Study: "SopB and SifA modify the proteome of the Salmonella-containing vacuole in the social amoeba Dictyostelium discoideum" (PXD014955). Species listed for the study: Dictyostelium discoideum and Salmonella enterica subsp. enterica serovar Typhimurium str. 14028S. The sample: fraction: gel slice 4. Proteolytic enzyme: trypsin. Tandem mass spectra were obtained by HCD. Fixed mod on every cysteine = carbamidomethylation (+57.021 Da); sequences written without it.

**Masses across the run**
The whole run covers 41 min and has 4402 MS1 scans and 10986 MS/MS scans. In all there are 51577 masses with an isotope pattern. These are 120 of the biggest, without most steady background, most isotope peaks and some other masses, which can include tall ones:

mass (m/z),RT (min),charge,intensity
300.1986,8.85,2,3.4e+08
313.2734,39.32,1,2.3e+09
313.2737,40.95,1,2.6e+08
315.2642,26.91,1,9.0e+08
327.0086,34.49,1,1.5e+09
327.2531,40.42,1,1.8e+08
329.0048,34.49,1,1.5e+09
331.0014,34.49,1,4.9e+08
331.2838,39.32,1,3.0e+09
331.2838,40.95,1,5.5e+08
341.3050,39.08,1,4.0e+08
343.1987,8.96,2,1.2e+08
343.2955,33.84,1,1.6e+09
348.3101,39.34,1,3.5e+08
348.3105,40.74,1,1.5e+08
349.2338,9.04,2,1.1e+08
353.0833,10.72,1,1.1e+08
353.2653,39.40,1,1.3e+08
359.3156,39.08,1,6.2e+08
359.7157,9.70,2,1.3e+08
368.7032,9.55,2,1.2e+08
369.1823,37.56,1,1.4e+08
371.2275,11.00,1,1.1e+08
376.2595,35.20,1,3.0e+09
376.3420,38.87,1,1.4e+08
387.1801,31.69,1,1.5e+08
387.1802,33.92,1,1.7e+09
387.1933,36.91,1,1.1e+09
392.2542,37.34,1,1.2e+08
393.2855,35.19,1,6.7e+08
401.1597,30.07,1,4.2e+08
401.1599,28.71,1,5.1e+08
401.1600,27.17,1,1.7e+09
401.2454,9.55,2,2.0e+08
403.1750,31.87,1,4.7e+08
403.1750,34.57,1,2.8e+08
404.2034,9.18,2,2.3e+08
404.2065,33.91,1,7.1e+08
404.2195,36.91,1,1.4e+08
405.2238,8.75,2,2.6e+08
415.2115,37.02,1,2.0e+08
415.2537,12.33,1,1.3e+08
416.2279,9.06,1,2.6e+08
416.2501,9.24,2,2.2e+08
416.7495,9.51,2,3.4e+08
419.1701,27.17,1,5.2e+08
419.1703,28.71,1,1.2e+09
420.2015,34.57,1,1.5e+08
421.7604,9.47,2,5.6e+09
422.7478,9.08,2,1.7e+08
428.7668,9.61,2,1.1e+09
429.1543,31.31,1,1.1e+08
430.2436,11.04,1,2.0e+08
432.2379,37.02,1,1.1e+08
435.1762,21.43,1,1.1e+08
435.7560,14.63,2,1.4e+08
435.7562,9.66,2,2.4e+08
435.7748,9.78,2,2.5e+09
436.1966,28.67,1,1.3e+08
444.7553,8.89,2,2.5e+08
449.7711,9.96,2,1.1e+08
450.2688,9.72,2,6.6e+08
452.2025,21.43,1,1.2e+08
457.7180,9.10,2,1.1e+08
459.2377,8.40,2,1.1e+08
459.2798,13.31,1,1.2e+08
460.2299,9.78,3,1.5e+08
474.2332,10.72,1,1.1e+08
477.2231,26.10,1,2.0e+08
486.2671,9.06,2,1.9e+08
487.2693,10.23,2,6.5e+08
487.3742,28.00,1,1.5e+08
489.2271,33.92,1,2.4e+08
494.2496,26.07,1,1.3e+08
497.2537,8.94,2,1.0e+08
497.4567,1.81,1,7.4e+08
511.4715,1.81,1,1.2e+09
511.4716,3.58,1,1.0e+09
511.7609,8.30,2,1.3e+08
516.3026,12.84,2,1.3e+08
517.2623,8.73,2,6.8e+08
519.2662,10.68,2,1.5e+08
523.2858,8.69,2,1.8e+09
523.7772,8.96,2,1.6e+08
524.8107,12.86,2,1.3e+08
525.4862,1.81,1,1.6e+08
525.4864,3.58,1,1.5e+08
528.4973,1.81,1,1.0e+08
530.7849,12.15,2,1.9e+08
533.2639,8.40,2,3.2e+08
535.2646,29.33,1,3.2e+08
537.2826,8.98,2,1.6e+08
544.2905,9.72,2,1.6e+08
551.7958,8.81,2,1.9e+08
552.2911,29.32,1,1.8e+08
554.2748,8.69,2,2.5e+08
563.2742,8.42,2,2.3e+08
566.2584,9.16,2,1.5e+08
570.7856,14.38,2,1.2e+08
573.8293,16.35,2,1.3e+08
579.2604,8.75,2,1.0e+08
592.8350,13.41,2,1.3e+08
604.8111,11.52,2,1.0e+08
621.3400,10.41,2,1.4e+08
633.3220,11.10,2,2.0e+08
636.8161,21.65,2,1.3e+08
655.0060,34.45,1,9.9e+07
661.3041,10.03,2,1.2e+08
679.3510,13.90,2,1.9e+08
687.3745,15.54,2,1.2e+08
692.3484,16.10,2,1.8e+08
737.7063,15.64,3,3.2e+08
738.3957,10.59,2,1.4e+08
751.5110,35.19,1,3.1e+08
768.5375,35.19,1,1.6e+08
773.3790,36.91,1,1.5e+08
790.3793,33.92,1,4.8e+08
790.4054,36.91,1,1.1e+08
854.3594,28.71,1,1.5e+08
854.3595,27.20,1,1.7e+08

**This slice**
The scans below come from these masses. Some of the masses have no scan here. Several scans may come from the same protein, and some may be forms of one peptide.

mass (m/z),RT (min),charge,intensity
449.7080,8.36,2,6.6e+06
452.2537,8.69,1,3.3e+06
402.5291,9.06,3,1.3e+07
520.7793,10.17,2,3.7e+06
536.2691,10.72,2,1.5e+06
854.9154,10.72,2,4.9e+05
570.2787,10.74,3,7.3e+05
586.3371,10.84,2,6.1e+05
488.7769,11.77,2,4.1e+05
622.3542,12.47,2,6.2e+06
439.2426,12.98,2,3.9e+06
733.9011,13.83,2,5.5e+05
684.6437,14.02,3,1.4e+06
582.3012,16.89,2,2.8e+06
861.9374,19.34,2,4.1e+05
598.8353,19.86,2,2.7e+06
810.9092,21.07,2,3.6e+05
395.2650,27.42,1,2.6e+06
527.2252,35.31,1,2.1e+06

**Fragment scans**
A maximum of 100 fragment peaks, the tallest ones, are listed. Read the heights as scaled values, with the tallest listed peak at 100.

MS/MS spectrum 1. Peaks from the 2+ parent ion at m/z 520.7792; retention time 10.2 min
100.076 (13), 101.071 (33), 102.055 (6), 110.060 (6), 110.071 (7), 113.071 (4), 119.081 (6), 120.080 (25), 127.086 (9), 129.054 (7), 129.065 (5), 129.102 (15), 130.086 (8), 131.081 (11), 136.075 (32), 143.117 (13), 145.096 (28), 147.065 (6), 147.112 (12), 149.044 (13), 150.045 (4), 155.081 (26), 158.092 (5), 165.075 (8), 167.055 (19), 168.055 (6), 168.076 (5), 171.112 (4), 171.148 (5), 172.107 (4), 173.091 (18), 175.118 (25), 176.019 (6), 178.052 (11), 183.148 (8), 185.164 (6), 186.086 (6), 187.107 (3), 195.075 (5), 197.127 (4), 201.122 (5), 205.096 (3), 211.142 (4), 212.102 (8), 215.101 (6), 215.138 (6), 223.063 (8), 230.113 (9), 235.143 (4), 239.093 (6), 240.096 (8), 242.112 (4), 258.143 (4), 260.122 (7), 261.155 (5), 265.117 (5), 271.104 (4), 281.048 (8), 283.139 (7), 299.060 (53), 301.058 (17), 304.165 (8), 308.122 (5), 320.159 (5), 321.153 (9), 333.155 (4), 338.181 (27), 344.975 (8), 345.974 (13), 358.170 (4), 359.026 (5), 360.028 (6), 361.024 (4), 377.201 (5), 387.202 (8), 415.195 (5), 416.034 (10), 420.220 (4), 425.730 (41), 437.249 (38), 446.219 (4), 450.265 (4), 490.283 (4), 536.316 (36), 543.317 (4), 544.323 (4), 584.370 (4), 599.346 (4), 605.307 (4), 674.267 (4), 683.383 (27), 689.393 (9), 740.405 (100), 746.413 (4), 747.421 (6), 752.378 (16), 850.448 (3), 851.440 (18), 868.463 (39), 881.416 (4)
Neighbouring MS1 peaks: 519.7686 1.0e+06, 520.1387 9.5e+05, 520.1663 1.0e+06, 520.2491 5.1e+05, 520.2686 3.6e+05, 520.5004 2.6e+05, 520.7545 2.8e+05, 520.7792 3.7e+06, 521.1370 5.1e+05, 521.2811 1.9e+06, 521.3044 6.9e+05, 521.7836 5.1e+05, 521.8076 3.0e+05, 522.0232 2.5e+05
ID: ATQGFVVYR (confident, 99%)
Marked peaks: imm. Q = 101.071, imm. F = 120.080, imm. Y = 136.075, a2 = 145.096, b2-18 = 155.081, y1-17 = 158.092, b2 = 173.091, y1 = 175.118, internal-QG = 186.086, internal-GF = 205.096, internal-TQ-18 = 212.102, internal-TQ = 230.113, b3-18 = 283.139, internal-GFV = 304.165, y2-17 = 321.153, internal-QGF = 333.155, y2 = 338.181, b4 = 358.170, y3-17 = 420.220, y3 = 437.249, y4 = 536.316, y5 = 683.383, y6 = 740.405, y7-17 = 851.440, y7 = 868.463

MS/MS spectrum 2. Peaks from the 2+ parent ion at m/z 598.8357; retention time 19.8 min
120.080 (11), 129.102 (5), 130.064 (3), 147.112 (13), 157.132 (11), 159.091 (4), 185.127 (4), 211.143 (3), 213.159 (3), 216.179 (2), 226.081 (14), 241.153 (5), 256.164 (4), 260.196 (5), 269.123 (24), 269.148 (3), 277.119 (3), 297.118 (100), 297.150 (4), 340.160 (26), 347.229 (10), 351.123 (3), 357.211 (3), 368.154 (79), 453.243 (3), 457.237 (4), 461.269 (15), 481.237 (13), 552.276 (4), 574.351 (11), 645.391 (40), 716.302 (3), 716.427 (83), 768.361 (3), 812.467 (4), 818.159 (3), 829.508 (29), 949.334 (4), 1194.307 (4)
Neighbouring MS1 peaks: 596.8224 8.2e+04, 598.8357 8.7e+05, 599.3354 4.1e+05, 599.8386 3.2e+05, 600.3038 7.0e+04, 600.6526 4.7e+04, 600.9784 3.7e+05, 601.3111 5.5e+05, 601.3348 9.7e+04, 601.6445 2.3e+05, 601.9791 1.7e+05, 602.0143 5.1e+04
ID: (-17.03)-QNAALAALNSLK (confident, 99%)
Marked peaks: y1-18 = 129.102, y1 = 147.112, internal-AL-28 = 157.132, internal-AL = 185.127, b2 = 226.081, internal-AAL = 256.164, y2 = 260.196, a3 = 269.123, b3 = 297.118, a4 = 340.160, y3 = 347.229, b4-17 = 351.123, b4 = 368.154, a5 = 453.243, y4 = 461.269, b5 = 481.237, b6 = 552.276, y5 = 574.351, y6 = 645.391, y7 = 716.427, y8 = 829.508

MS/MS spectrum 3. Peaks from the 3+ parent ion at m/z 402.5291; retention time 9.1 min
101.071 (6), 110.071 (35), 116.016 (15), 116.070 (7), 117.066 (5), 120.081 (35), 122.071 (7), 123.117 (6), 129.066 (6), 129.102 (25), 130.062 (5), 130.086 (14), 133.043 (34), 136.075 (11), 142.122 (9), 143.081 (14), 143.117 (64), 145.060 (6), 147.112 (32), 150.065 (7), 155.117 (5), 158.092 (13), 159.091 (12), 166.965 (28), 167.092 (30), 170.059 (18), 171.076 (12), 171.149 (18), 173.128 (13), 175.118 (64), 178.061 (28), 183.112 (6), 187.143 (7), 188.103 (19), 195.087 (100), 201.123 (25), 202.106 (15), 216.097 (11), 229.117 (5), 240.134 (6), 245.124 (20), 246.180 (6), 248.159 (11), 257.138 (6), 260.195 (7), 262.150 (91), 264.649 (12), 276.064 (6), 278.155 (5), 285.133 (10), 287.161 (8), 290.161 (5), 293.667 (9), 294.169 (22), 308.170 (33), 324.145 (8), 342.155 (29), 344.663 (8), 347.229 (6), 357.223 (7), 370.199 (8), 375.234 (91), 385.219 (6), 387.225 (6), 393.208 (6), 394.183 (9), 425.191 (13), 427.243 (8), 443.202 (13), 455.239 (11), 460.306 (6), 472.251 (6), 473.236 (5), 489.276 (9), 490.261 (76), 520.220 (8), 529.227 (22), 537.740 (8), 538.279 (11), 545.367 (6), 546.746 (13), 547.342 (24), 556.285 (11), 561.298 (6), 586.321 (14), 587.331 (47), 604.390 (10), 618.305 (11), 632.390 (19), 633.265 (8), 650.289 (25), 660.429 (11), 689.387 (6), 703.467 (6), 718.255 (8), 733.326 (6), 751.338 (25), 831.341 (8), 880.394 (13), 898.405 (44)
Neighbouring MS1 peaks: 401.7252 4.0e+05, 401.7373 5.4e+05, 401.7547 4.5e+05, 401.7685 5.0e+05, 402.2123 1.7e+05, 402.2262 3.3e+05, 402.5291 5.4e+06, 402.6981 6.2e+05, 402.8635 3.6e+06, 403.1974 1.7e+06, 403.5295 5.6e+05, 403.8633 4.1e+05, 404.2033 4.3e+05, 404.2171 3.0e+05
ID: IGHFTCDLSR (confident, 99%)
Marked peaks: imm. H = 110.071, imm. F = 120.081, imm. C(cam) = 133.043, a2 = 143.117, y1-17 = 158.092, internal-GH-28 = 167.092, internal-LS-28 = 173.128, y1 = 175.118, internal-LS-18 = 183.112, internal-GH = 195.087, internal-LS = 201.123, internal-DL = 229.117, y2-17 = 245.124, internal-HF-28 = 257.138, y2 = 262.150, internal-CD = 276.064, internal-HF = 285.133, b3-18 = 290.161, b3 = 308.170, internal-GHF = 342.155, y3-18 = 357.223, y3 = 375.234, a4 = 427.243, internal-GHFT = 443.202, b4 = 455.239, y4-18 = 472.251, y4-17 = 473.236, y4 = 490.261, y9-18(2+) = 537.740, b5-18 = 538.279, y9(2+) = 546.746, b5 = 556.285, y5-17 = 633.265, y5 = 650.289, y6-18 = 733.326, y6 = 751.338, b7 = 831.341, y7-18 = 880.394, y7 = 898.405

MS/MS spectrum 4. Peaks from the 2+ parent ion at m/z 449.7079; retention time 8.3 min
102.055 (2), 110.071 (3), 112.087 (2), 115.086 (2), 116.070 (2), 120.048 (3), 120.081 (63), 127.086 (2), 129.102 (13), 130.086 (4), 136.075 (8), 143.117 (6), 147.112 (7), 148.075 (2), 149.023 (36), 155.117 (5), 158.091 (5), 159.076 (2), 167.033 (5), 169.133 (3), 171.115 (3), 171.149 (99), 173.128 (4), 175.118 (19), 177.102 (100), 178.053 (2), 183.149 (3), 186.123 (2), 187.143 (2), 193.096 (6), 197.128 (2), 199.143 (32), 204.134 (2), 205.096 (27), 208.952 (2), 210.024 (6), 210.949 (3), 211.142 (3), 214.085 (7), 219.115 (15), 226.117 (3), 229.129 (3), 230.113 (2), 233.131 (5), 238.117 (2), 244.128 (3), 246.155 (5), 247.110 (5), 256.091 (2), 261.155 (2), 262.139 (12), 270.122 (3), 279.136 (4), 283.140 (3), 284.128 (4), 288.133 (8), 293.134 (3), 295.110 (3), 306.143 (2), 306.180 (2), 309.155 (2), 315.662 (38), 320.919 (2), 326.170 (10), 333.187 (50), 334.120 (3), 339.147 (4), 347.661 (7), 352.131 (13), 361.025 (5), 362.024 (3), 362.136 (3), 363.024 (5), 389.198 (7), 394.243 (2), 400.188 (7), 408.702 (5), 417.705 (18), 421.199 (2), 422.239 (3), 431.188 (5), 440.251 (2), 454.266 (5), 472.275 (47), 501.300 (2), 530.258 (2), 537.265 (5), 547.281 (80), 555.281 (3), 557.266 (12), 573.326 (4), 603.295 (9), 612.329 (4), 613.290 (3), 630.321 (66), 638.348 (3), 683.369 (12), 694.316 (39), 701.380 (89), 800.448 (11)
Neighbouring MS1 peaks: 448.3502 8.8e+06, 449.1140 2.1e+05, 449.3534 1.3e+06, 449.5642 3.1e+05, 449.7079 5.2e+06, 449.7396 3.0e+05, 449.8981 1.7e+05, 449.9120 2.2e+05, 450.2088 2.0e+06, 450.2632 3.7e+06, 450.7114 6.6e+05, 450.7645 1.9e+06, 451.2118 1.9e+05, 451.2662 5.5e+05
ID: GFM(+15.99)VDSAR (confident, 98%)
Marked peaks: imm. R-17 = 112.087, imm. F = 120.081, y1-17 = 158.091, y1 = 175.118, a2 = 177.102, b2 = 205.096, y2-17 = 229.129, y2 = 246.155, b3-64 = 288.133, y6-64(2+) = 315.662, y3 = 333.187, b3-18 = 334.120, y6-17(2+) = 339.147, y6(2+) = 347.661, b3 = 352.131, internal-M(+15.99)VD = 362.136, y7-64(2+) = 389.198, precursor-64(2+) = 417.705, y7(2+) = 421.199, y4-17 = 431.188, y5-17 = 530.258, y5 = 547.281, y6-64 = 630.321, y6 = 694.316
Probably co-isolated: VVAGTPLDK, charge 2, m/z 450.26; its peaks: y1 = 147.112, b2 = 199.143, y2 = 262.139, y4 = 472.275, y5 = 573.326, y7 = 701.380, y8 = 800.448

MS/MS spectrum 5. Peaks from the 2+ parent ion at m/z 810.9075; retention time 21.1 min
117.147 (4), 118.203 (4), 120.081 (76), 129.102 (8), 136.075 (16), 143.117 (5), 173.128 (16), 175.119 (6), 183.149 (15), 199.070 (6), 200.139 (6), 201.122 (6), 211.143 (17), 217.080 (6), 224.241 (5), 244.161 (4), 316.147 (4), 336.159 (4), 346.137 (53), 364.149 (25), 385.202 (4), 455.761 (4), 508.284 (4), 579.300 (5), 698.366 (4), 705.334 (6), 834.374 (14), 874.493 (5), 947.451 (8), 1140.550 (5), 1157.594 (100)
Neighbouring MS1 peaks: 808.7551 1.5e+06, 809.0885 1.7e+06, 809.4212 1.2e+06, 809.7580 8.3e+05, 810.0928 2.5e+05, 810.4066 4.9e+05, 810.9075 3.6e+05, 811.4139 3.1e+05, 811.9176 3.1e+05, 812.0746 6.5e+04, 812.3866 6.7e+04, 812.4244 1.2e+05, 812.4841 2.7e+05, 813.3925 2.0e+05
ID: none found

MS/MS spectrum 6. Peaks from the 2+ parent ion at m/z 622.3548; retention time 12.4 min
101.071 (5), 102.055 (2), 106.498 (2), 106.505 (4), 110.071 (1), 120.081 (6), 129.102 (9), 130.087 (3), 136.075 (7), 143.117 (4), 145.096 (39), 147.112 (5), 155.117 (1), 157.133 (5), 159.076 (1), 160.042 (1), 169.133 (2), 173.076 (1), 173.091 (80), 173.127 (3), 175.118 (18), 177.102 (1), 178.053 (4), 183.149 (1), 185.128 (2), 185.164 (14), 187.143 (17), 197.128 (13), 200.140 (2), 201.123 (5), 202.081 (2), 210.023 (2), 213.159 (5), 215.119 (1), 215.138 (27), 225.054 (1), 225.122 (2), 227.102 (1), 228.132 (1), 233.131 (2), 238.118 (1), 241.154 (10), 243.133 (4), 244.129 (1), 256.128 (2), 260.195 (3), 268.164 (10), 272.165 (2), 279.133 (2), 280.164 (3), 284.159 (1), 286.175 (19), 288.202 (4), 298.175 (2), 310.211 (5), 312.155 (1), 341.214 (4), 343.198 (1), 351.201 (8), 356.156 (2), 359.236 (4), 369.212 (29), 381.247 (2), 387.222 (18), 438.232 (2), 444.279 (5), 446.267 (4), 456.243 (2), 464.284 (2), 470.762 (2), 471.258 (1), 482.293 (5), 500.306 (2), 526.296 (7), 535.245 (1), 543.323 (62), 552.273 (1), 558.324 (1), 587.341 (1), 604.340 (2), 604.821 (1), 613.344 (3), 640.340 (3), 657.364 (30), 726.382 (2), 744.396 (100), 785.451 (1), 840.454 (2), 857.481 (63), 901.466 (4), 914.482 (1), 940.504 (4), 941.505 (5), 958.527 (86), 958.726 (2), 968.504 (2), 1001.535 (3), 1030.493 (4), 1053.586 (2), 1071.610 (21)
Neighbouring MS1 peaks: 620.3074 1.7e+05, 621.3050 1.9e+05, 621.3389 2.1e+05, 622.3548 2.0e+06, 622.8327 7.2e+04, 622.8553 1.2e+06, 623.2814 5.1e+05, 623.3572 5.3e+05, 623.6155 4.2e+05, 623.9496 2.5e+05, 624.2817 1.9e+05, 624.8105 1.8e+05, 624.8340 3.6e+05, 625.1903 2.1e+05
ID: TALTLSNPSALR (confident, 99%)
Marked peaks: a2 = 145.096, internal-AL-28 = 157.133, internal-SA = 159.076, b2 = 173.091, internal-LS-28 = 173.127, y1 = 175.118, internal-AL = 185.128, internal-LT-28 = 187.143, internal-LT-18 = 197.128, internal-LS = 201.123, internal-SN = 202.081, internal-LT = 215.138, internal-PSA-18 = 238.118, internal-PSA = 256.128, b3-18 = 268.164, b3 = 286.175, y2 = 288.202, y3 = 359.236, b4-18 = 369.212, b4 = 387.222, y4 = 446.267, y9-18(2+) = 470.762, y9-17(2+) = 471.258, b5-18 = 482.293, b5 = 500.306, y5-17 = 526.296, y5 = 543.323, b6 = 587.341, precursor-18(2+) = 613.344, y6-17 = 640.340, y6 = 657.364, y7-18 = 726.382, y7 = 744.396, y8-17 = 840.454, y8 = 857.481, y9-17 = 941.505, y9 = 958.527, y10 = 1071.610

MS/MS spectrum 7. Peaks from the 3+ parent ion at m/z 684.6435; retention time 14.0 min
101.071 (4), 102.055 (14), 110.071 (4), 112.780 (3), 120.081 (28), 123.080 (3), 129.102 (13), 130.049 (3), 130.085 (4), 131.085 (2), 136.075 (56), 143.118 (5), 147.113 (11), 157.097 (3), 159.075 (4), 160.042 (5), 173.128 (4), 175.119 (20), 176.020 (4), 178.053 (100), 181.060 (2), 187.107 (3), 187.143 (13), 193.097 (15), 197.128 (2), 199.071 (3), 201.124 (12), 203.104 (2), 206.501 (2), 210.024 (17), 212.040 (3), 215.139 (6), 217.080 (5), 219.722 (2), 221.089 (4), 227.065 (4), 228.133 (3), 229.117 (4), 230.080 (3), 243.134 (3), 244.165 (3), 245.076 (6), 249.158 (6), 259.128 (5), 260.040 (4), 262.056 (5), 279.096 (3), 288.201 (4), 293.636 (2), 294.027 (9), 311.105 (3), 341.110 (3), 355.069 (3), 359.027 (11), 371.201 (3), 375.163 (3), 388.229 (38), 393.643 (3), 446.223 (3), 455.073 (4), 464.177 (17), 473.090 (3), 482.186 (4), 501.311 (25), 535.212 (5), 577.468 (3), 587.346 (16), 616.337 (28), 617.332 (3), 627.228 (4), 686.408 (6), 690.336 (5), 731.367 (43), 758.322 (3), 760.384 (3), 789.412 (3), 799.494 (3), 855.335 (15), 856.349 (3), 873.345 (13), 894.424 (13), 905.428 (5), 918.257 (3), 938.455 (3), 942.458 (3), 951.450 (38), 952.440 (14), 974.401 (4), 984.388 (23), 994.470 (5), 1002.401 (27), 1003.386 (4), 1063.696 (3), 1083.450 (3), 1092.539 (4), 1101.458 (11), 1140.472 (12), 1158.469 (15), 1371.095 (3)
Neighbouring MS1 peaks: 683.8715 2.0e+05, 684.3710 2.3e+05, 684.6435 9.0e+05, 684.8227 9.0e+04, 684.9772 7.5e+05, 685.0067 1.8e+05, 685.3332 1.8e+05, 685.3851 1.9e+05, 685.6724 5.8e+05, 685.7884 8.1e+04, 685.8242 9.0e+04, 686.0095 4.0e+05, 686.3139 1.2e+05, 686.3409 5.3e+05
ID: EDEDRLDEVGYDDIGGVR (confident, 99%)
Marked peaks: a1 = 102.055, internal-VG-28 = 129.102, imm. Y = 136.075, internal-VG = 157.097, y1 = 175.119, internal-GY-28 = 193.097, internal-LD-28 = 201.124, a2 = 217.080, internal-GY = 221.089, b2-18 = 227.065, internal-IGG = 228.133, internal-LD = 229.117, b2 = 245.076, internal-YD = 279.096, y4-17 = 371.201, y4 = 388.229, y5 = 501.311, y6 = 616.337, b5-18 = 627.228, y7 = 731.367, b6 = 758.322, b7-18 = 855.335, b7 = 873.345, y8 = 894.424, y9 = 951.450, a8 = 974.401, b8-18 = 984.388, b8 = 1002.401, b9-18 = 1083.450, b9 = 1101.458, b10-18 = 1140.472, b10 = 1158.469

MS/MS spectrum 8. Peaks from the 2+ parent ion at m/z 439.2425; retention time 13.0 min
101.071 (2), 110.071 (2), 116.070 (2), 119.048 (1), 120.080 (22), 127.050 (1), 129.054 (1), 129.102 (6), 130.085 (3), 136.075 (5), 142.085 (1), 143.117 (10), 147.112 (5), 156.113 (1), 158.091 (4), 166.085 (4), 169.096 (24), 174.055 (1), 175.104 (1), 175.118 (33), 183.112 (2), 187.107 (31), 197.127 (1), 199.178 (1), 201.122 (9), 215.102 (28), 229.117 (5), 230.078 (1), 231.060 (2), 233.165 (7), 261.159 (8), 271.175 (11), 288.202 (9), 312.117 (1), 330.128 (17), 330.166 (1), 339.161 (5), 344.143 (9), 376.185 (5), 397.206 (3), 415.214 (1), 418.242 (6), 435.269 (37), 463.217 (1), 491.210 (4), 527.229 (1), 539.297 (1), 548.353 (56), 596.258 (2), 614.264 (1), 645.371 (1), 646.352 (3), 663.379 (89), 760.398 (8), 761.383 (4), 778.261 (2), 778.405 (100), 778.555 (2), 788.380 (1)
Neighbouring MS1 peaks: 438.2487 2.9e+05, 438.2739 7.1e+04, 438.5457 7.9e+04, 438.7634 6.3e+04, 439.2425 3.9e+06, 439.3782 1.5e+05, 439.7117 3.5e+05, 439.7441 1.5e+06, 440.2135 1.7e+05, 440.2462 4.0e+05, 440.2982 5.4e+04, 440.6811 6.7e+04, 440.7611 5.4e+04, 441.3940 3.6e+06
ID: VDDLFIR (confident, 99%)
Marked peaks: imm. F = 120.080, y1-17 = 158.091, y1 = 175.118, a2 = 187.107, internal-DL-28 = 201.122, b2 = 215.102, internal-DL = 229.117, internal-DD = 231.060, internal-LF-28 = 233.165, internal-LF = 261.159, y2-17 = 271.175, y2 = 288.202, b3-18 = 312.117, b3 = 330.128, internal-DDL = 344.143, internal-DLF = 376.185, y3-17 = 418.242, y3 = 435.269, internal-DDLF = 491.210, y4 = 548.353, y5-18 = 645.371, y5-17 = 646.352, y5 = 663.379, y6-18 = 760.398, y6-17 = 761.383, y6 = 778.405

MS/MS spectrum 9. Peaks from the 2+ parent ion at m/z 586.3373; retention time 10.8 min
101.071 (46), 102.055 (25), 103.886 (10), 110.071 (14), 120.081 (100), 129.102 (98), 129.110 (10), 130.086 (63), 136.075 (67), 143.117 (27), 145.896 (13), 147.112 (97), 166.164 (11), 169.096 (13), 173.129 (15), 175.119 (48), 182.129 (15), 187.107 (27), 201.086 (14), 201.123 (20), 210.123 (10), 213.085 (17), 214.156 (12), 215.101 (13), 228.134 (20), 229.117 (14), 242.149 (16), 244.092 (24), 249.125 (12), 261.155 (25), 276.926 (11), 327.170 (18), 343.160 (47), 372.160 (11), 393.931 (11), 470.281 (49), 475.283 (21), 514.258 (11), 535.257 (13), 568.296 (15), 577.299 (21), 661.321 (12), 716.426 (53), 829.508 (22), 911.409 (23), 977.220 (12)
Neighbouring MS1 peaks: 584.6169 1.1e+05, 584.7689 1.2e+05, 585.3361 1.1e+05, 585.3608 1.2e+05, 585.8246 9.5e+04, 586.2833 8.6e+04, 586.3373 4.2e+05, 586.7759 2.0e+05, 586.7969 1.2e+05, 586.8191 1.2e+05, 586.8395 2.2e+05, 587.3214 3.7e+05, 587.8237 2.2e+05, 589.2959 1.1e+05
ID: VDQLIQTINK (fairly confident, 90%)
Marked peaks: imm. Q = 101.071, y1-18 = 129.102, y1-17 = 130.086, y1 = 147.112, a2 = 187.107, b2 = 215.101, y2 = 261.155, b3 = 343.160, y8-18(2+) = 470.281, y4 = 475.283, y6 = 716.426, y7 = 829.508

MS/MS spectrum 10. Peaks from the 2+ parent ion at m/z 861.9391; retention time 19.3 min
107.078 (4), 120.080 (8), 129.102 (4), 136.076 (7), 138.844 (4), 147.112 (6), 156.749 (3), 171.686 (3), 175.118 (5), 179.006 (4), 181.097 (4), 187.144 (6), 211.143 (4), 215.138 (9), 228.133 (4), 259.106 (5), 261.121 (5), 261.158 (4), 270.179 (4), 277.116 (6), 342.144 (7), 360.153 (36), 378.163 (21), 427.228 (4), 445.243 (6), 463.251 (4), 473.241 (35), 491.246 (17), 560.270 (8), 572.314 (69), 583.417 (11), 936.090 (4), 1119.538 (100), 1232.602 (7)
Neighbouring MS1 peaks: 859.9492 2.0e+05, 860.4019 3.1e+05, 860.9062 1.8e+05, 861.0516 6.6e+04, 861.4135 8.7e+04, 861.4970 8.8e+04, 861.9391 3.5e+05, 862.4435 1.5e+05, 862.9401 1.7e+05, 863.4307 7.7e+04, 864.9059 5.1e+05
ID: EFTIIPSTFDPSVNR (fairly confident, 90%)
Marked peaks: imm. F = 120.080, y1 = 175.118, internal-TI-28 = 187.144, internal-IP = 211.143, internal-TI = 215.138, b2-18 = 259.106, b2 = 277.116, b3-18 = 360.153, b3 = 378.163, a4 = 463.251, b4-18 = 473.241, b4 = 491.246, y10(2+) = 560.270, y5 = 572.314, y10 = 1119.538

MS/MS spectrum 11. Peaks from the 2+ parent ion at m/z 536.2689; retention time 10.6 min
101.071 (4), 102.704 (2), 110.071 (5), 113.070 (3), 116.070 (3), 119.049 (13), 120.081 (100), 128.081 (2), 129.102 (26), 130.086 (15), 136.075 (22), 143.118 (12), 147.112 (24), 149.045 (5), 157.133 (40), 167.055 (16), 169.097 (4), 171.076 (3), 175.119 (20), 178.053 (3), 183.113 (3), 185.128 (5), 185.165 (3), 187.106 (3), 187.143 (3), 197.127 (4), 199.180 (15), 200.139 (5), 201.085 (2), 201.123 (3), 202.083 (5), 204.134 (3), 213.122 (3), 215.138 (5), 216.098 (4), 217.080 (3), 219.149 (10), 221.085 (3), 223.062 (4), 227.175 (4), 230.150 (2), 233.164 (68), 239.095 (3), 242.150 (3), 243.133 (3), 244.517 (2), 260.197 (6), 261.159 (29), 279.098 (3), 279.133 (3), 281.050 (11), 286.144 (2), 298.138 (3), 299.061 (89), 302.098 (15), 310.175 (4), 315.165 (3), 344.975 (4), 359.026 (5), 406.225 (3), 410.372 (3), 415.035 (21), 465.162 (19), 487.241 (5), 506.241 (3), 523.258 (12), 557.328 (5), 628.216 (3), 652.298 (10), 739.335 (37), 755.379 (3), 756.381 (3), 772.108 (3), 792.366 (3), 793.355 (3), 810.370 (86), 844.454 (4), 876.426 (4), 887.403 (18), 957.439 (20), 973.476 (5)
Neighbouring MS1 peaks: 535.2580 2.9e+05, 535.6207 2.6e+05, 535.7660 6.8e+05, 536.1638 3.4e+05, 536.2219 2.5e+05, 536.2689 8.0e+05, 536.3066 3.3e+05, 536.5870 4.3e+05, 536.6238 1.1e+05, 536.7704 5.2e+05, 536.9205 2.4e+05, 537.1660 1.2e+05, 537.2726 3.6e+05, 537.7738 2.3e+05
ID: unassigned

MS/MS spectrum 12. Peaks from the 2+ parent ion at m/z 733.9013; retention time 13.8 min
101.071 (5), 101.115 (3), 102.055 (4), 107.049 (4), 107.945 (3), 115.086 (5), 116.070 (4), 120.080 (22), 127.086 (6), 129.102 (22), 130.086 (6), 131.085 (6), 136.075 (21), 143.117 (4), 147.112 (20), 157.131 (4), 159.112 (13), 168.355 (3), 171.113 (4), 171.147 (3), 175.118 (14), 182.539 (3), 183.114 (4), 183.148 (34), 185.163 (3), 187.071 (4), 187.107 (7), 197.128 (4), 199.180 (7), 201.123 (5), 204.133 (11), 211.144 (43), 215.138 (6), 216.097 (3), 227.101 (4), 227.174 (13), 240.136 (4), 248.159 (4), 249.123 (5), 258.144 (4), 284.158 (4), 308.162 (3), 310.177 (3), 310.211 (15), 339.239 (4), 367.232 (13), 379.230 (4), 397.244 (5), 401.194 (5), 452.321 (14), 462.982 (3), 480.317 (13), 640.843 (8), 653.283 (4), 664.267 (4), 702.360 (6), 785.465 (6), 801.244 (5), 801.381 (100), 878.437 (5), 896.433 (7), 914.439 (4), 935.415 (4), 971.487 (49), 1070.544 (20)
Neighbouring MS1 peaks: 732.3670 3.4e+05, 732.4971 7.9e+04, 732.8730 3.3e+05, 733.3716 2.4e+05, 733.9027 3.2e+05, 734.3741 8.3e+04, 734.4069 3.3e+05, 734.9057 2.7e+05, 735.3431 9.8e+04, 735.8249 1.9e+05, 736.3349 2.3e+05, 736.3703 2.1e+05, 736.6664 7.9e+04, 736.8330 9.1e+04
ID: SVPLVGLPGTNQER (fairly confident, 90%)
Marked peaks: imm. Q = 101.071, imm. E = 102.055, a2 = 159.112, y1 = 175.118, b2 = 187.107, b3 = 284.158, internal-VPL = 310.211, internal-PLVG = 367.232, b4-18 = 379.230, b4 = 397.244, y7(2+) = 401.194, internal-PLVGL = 480.317, y12(2+) = 640.843, y7 = 801.381, y9 = 971.487, y10 = 1070.544

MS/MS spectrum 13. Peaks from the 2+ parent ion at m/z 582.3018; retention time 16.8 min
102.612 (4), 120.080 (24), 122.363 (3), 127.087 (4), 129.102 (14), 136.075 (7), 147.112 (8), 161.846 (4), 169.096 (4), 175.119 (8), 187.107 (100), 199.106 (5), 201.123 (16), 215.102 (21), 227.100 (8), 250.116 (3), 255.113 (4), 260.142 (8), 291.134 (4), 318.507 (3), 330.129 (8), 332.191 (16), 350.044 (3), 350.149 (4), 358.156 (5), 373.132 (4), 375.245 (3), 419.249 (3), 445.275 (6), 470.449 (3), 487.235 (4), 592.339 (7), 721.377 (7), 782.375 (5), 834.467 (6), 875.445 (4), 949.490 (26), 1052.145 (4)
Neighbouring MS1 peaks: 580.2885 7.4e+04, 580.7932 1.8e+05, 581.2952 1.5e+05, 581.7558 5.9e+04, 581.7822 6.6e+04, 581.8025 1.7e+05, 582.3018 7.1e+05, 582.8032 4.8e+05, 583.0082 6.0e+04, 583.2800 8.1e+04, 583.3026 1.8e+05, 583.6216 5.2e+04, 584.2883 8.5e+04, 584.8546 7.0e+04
ID: DVDLEFLGQK (confident, 99%)
Marked peaks: imm. F = 120.080, y1-18 = 129.102, y1 = 147.112, a2 = 187.107, b2 = 215.102, b3 = 330.129, y3 = 332.191, internal-DLE = 358.156, y4 = 445.275, y5 = 592.339, y6 = 721.377, y7 = 834.467, y8 = 949.490

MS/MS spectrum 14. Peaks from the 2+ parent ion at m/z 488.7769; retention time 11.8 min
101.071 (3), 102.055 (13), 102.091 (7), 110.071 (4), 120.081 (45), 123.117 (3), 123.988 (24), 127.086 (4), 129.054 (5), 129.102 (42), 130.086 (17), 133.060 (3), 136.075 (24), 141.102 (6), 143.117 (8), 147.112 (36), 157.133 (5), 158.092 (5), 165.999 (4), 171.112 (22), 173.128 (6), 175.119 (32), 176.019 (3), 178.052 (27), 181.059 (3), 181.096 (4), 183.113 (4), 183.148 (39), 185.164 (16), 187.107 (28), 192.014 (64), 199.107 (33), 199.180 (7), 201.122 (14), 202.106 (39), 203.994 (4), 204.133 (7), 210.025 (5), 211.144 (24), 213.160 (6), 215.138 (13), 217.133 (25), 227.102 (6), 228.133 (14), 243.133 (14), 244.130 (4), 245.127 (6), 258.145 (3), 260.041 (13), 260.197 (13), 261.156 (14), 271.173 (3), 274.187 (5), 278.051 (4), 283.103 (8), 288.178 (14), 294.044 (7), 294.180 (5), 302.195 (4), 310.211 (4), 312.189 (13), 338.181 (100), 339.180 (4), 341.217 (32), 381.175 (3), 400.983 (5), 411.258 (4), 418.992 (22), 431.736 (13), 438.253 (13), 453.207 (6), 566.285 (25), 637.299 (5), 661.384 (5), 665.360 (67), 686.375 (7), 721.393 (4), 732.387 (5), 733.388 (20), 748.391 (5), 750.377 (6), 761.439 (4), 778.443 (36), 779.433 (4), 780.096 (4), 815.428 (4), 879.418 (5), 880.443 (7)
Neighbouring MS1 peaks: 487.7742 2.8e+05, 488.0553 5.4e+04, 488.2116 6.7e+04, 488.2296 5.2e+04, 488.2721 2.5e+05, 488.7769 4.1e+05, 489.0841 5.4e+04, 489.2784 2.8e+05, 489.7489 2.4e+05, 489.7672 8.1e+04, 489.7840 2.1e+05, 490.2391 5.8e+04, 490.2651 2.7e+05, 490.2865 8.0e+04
ID: TPIVIDYR (confident, 99%)
Marked peaks: imm. Y = 136.075, y1-17 = 158.092, a2 = 171.112, y1 = 175.119, b2-18 = 181.096, b2 = 199.107, b3-18 = 294.180, internal-PIV = 310.211, b3 = 312.189, y2 = 338.181, b4 = 411.258, y7(2+) = 438.253, y3 = 453.207, y4 = 566.285, y5 = 665.360, y6 = 778.443

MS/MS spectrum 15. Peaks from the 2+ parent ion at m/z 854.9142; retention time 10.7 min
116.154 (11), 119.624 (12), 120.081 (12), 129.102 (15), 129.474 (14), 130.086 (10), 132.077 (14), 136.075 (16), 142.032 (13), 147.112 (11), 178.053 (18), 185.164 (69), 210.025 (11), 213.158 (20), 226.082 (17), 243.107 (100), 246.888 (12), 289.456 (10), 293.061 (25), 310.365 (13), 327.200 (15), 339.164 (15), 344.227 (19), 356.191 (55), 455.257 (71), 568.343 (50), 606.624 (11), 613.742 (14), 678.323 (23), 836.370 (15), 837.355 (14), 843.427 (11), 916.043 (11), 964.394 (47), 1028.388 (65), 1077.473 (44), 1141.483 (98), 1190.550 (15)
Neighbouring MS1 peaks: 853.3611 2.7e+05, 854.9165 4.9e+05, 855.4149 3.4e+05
ID: VINQILTEM(+15.99)DGM(+15.99)NAK (fairly confident, 90%)
Marked peaks: y1-18 = 129.102, y1-17 = 130.086, y1 = 147.112, a2 = 185.164, b2 = 213.158, internal-NQ = 243.107, b3 = 327.200, internal-INQ = 356.191, b4 = 455.257, b5 = 568.343, y9-64 = 964.394, y9 = 1028.388, y10 = 1141.483

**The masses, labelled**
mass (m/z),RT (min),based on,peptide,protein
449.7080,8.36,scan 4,GFM(+15.99)VDSAR,hexa1
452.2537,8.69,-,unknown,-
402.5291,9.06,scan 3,IGHFTCDLSR,hexa1
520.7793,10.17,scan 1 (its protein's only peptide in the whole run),ATQGFVVYR,rpl15-1 (rests on one peptide)
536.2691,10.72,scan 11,unknown,-
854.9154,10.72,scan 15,VINQILTEM(+15.99)DGM(+15.99)NAK,cdcD
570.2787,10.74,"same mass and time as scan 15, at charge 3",VINQILTEM(+15.99)DGM(+15.99)NAK,cdcD
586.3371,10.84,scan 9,VDQLIQTINK,Plus3 domain-containing protein (Q54LP1)
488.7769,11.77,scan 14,TPIVIDYR,cpnA
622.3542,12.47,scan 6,TALTLSNPSALR,cdcD
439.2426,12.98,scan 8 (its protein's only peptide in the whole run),VDDLFIR,ncstn (rests on one peptide)
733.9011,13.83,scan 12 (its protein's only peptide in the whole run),SVPLVGLPGTNQER,ndkM (rests on one peptide)
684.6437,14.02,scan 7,EDEDRLDEVGYDDIGGVR,cdcD
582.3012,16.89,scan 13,DVDLEFLGQK,cdcD
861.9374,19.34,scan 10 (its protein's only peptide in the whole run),EFTIIPSTFDPSVNR,cplA (rests on one peptide)
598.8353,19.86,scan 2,(-17.03)-QNAALAALNSLK,abcF1
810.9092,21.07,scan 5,unknown,-
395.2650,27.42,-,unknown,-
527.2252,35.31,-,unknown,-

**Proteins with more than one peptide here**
- Scans 3 and 4: 2 peptides of Beta-hexosaminidase subunit A1 (hexa1, P13723). These scans cover residues 159-166 and 483-492 of its 532 residues.
- Scans 6, 7, 13 and 15: 4 peptides of Cell division cycle protein 48 (cdcD, P90532). These scans cover residues 191-208, 452-463, 598-612 and 667-676 of its 793 residues.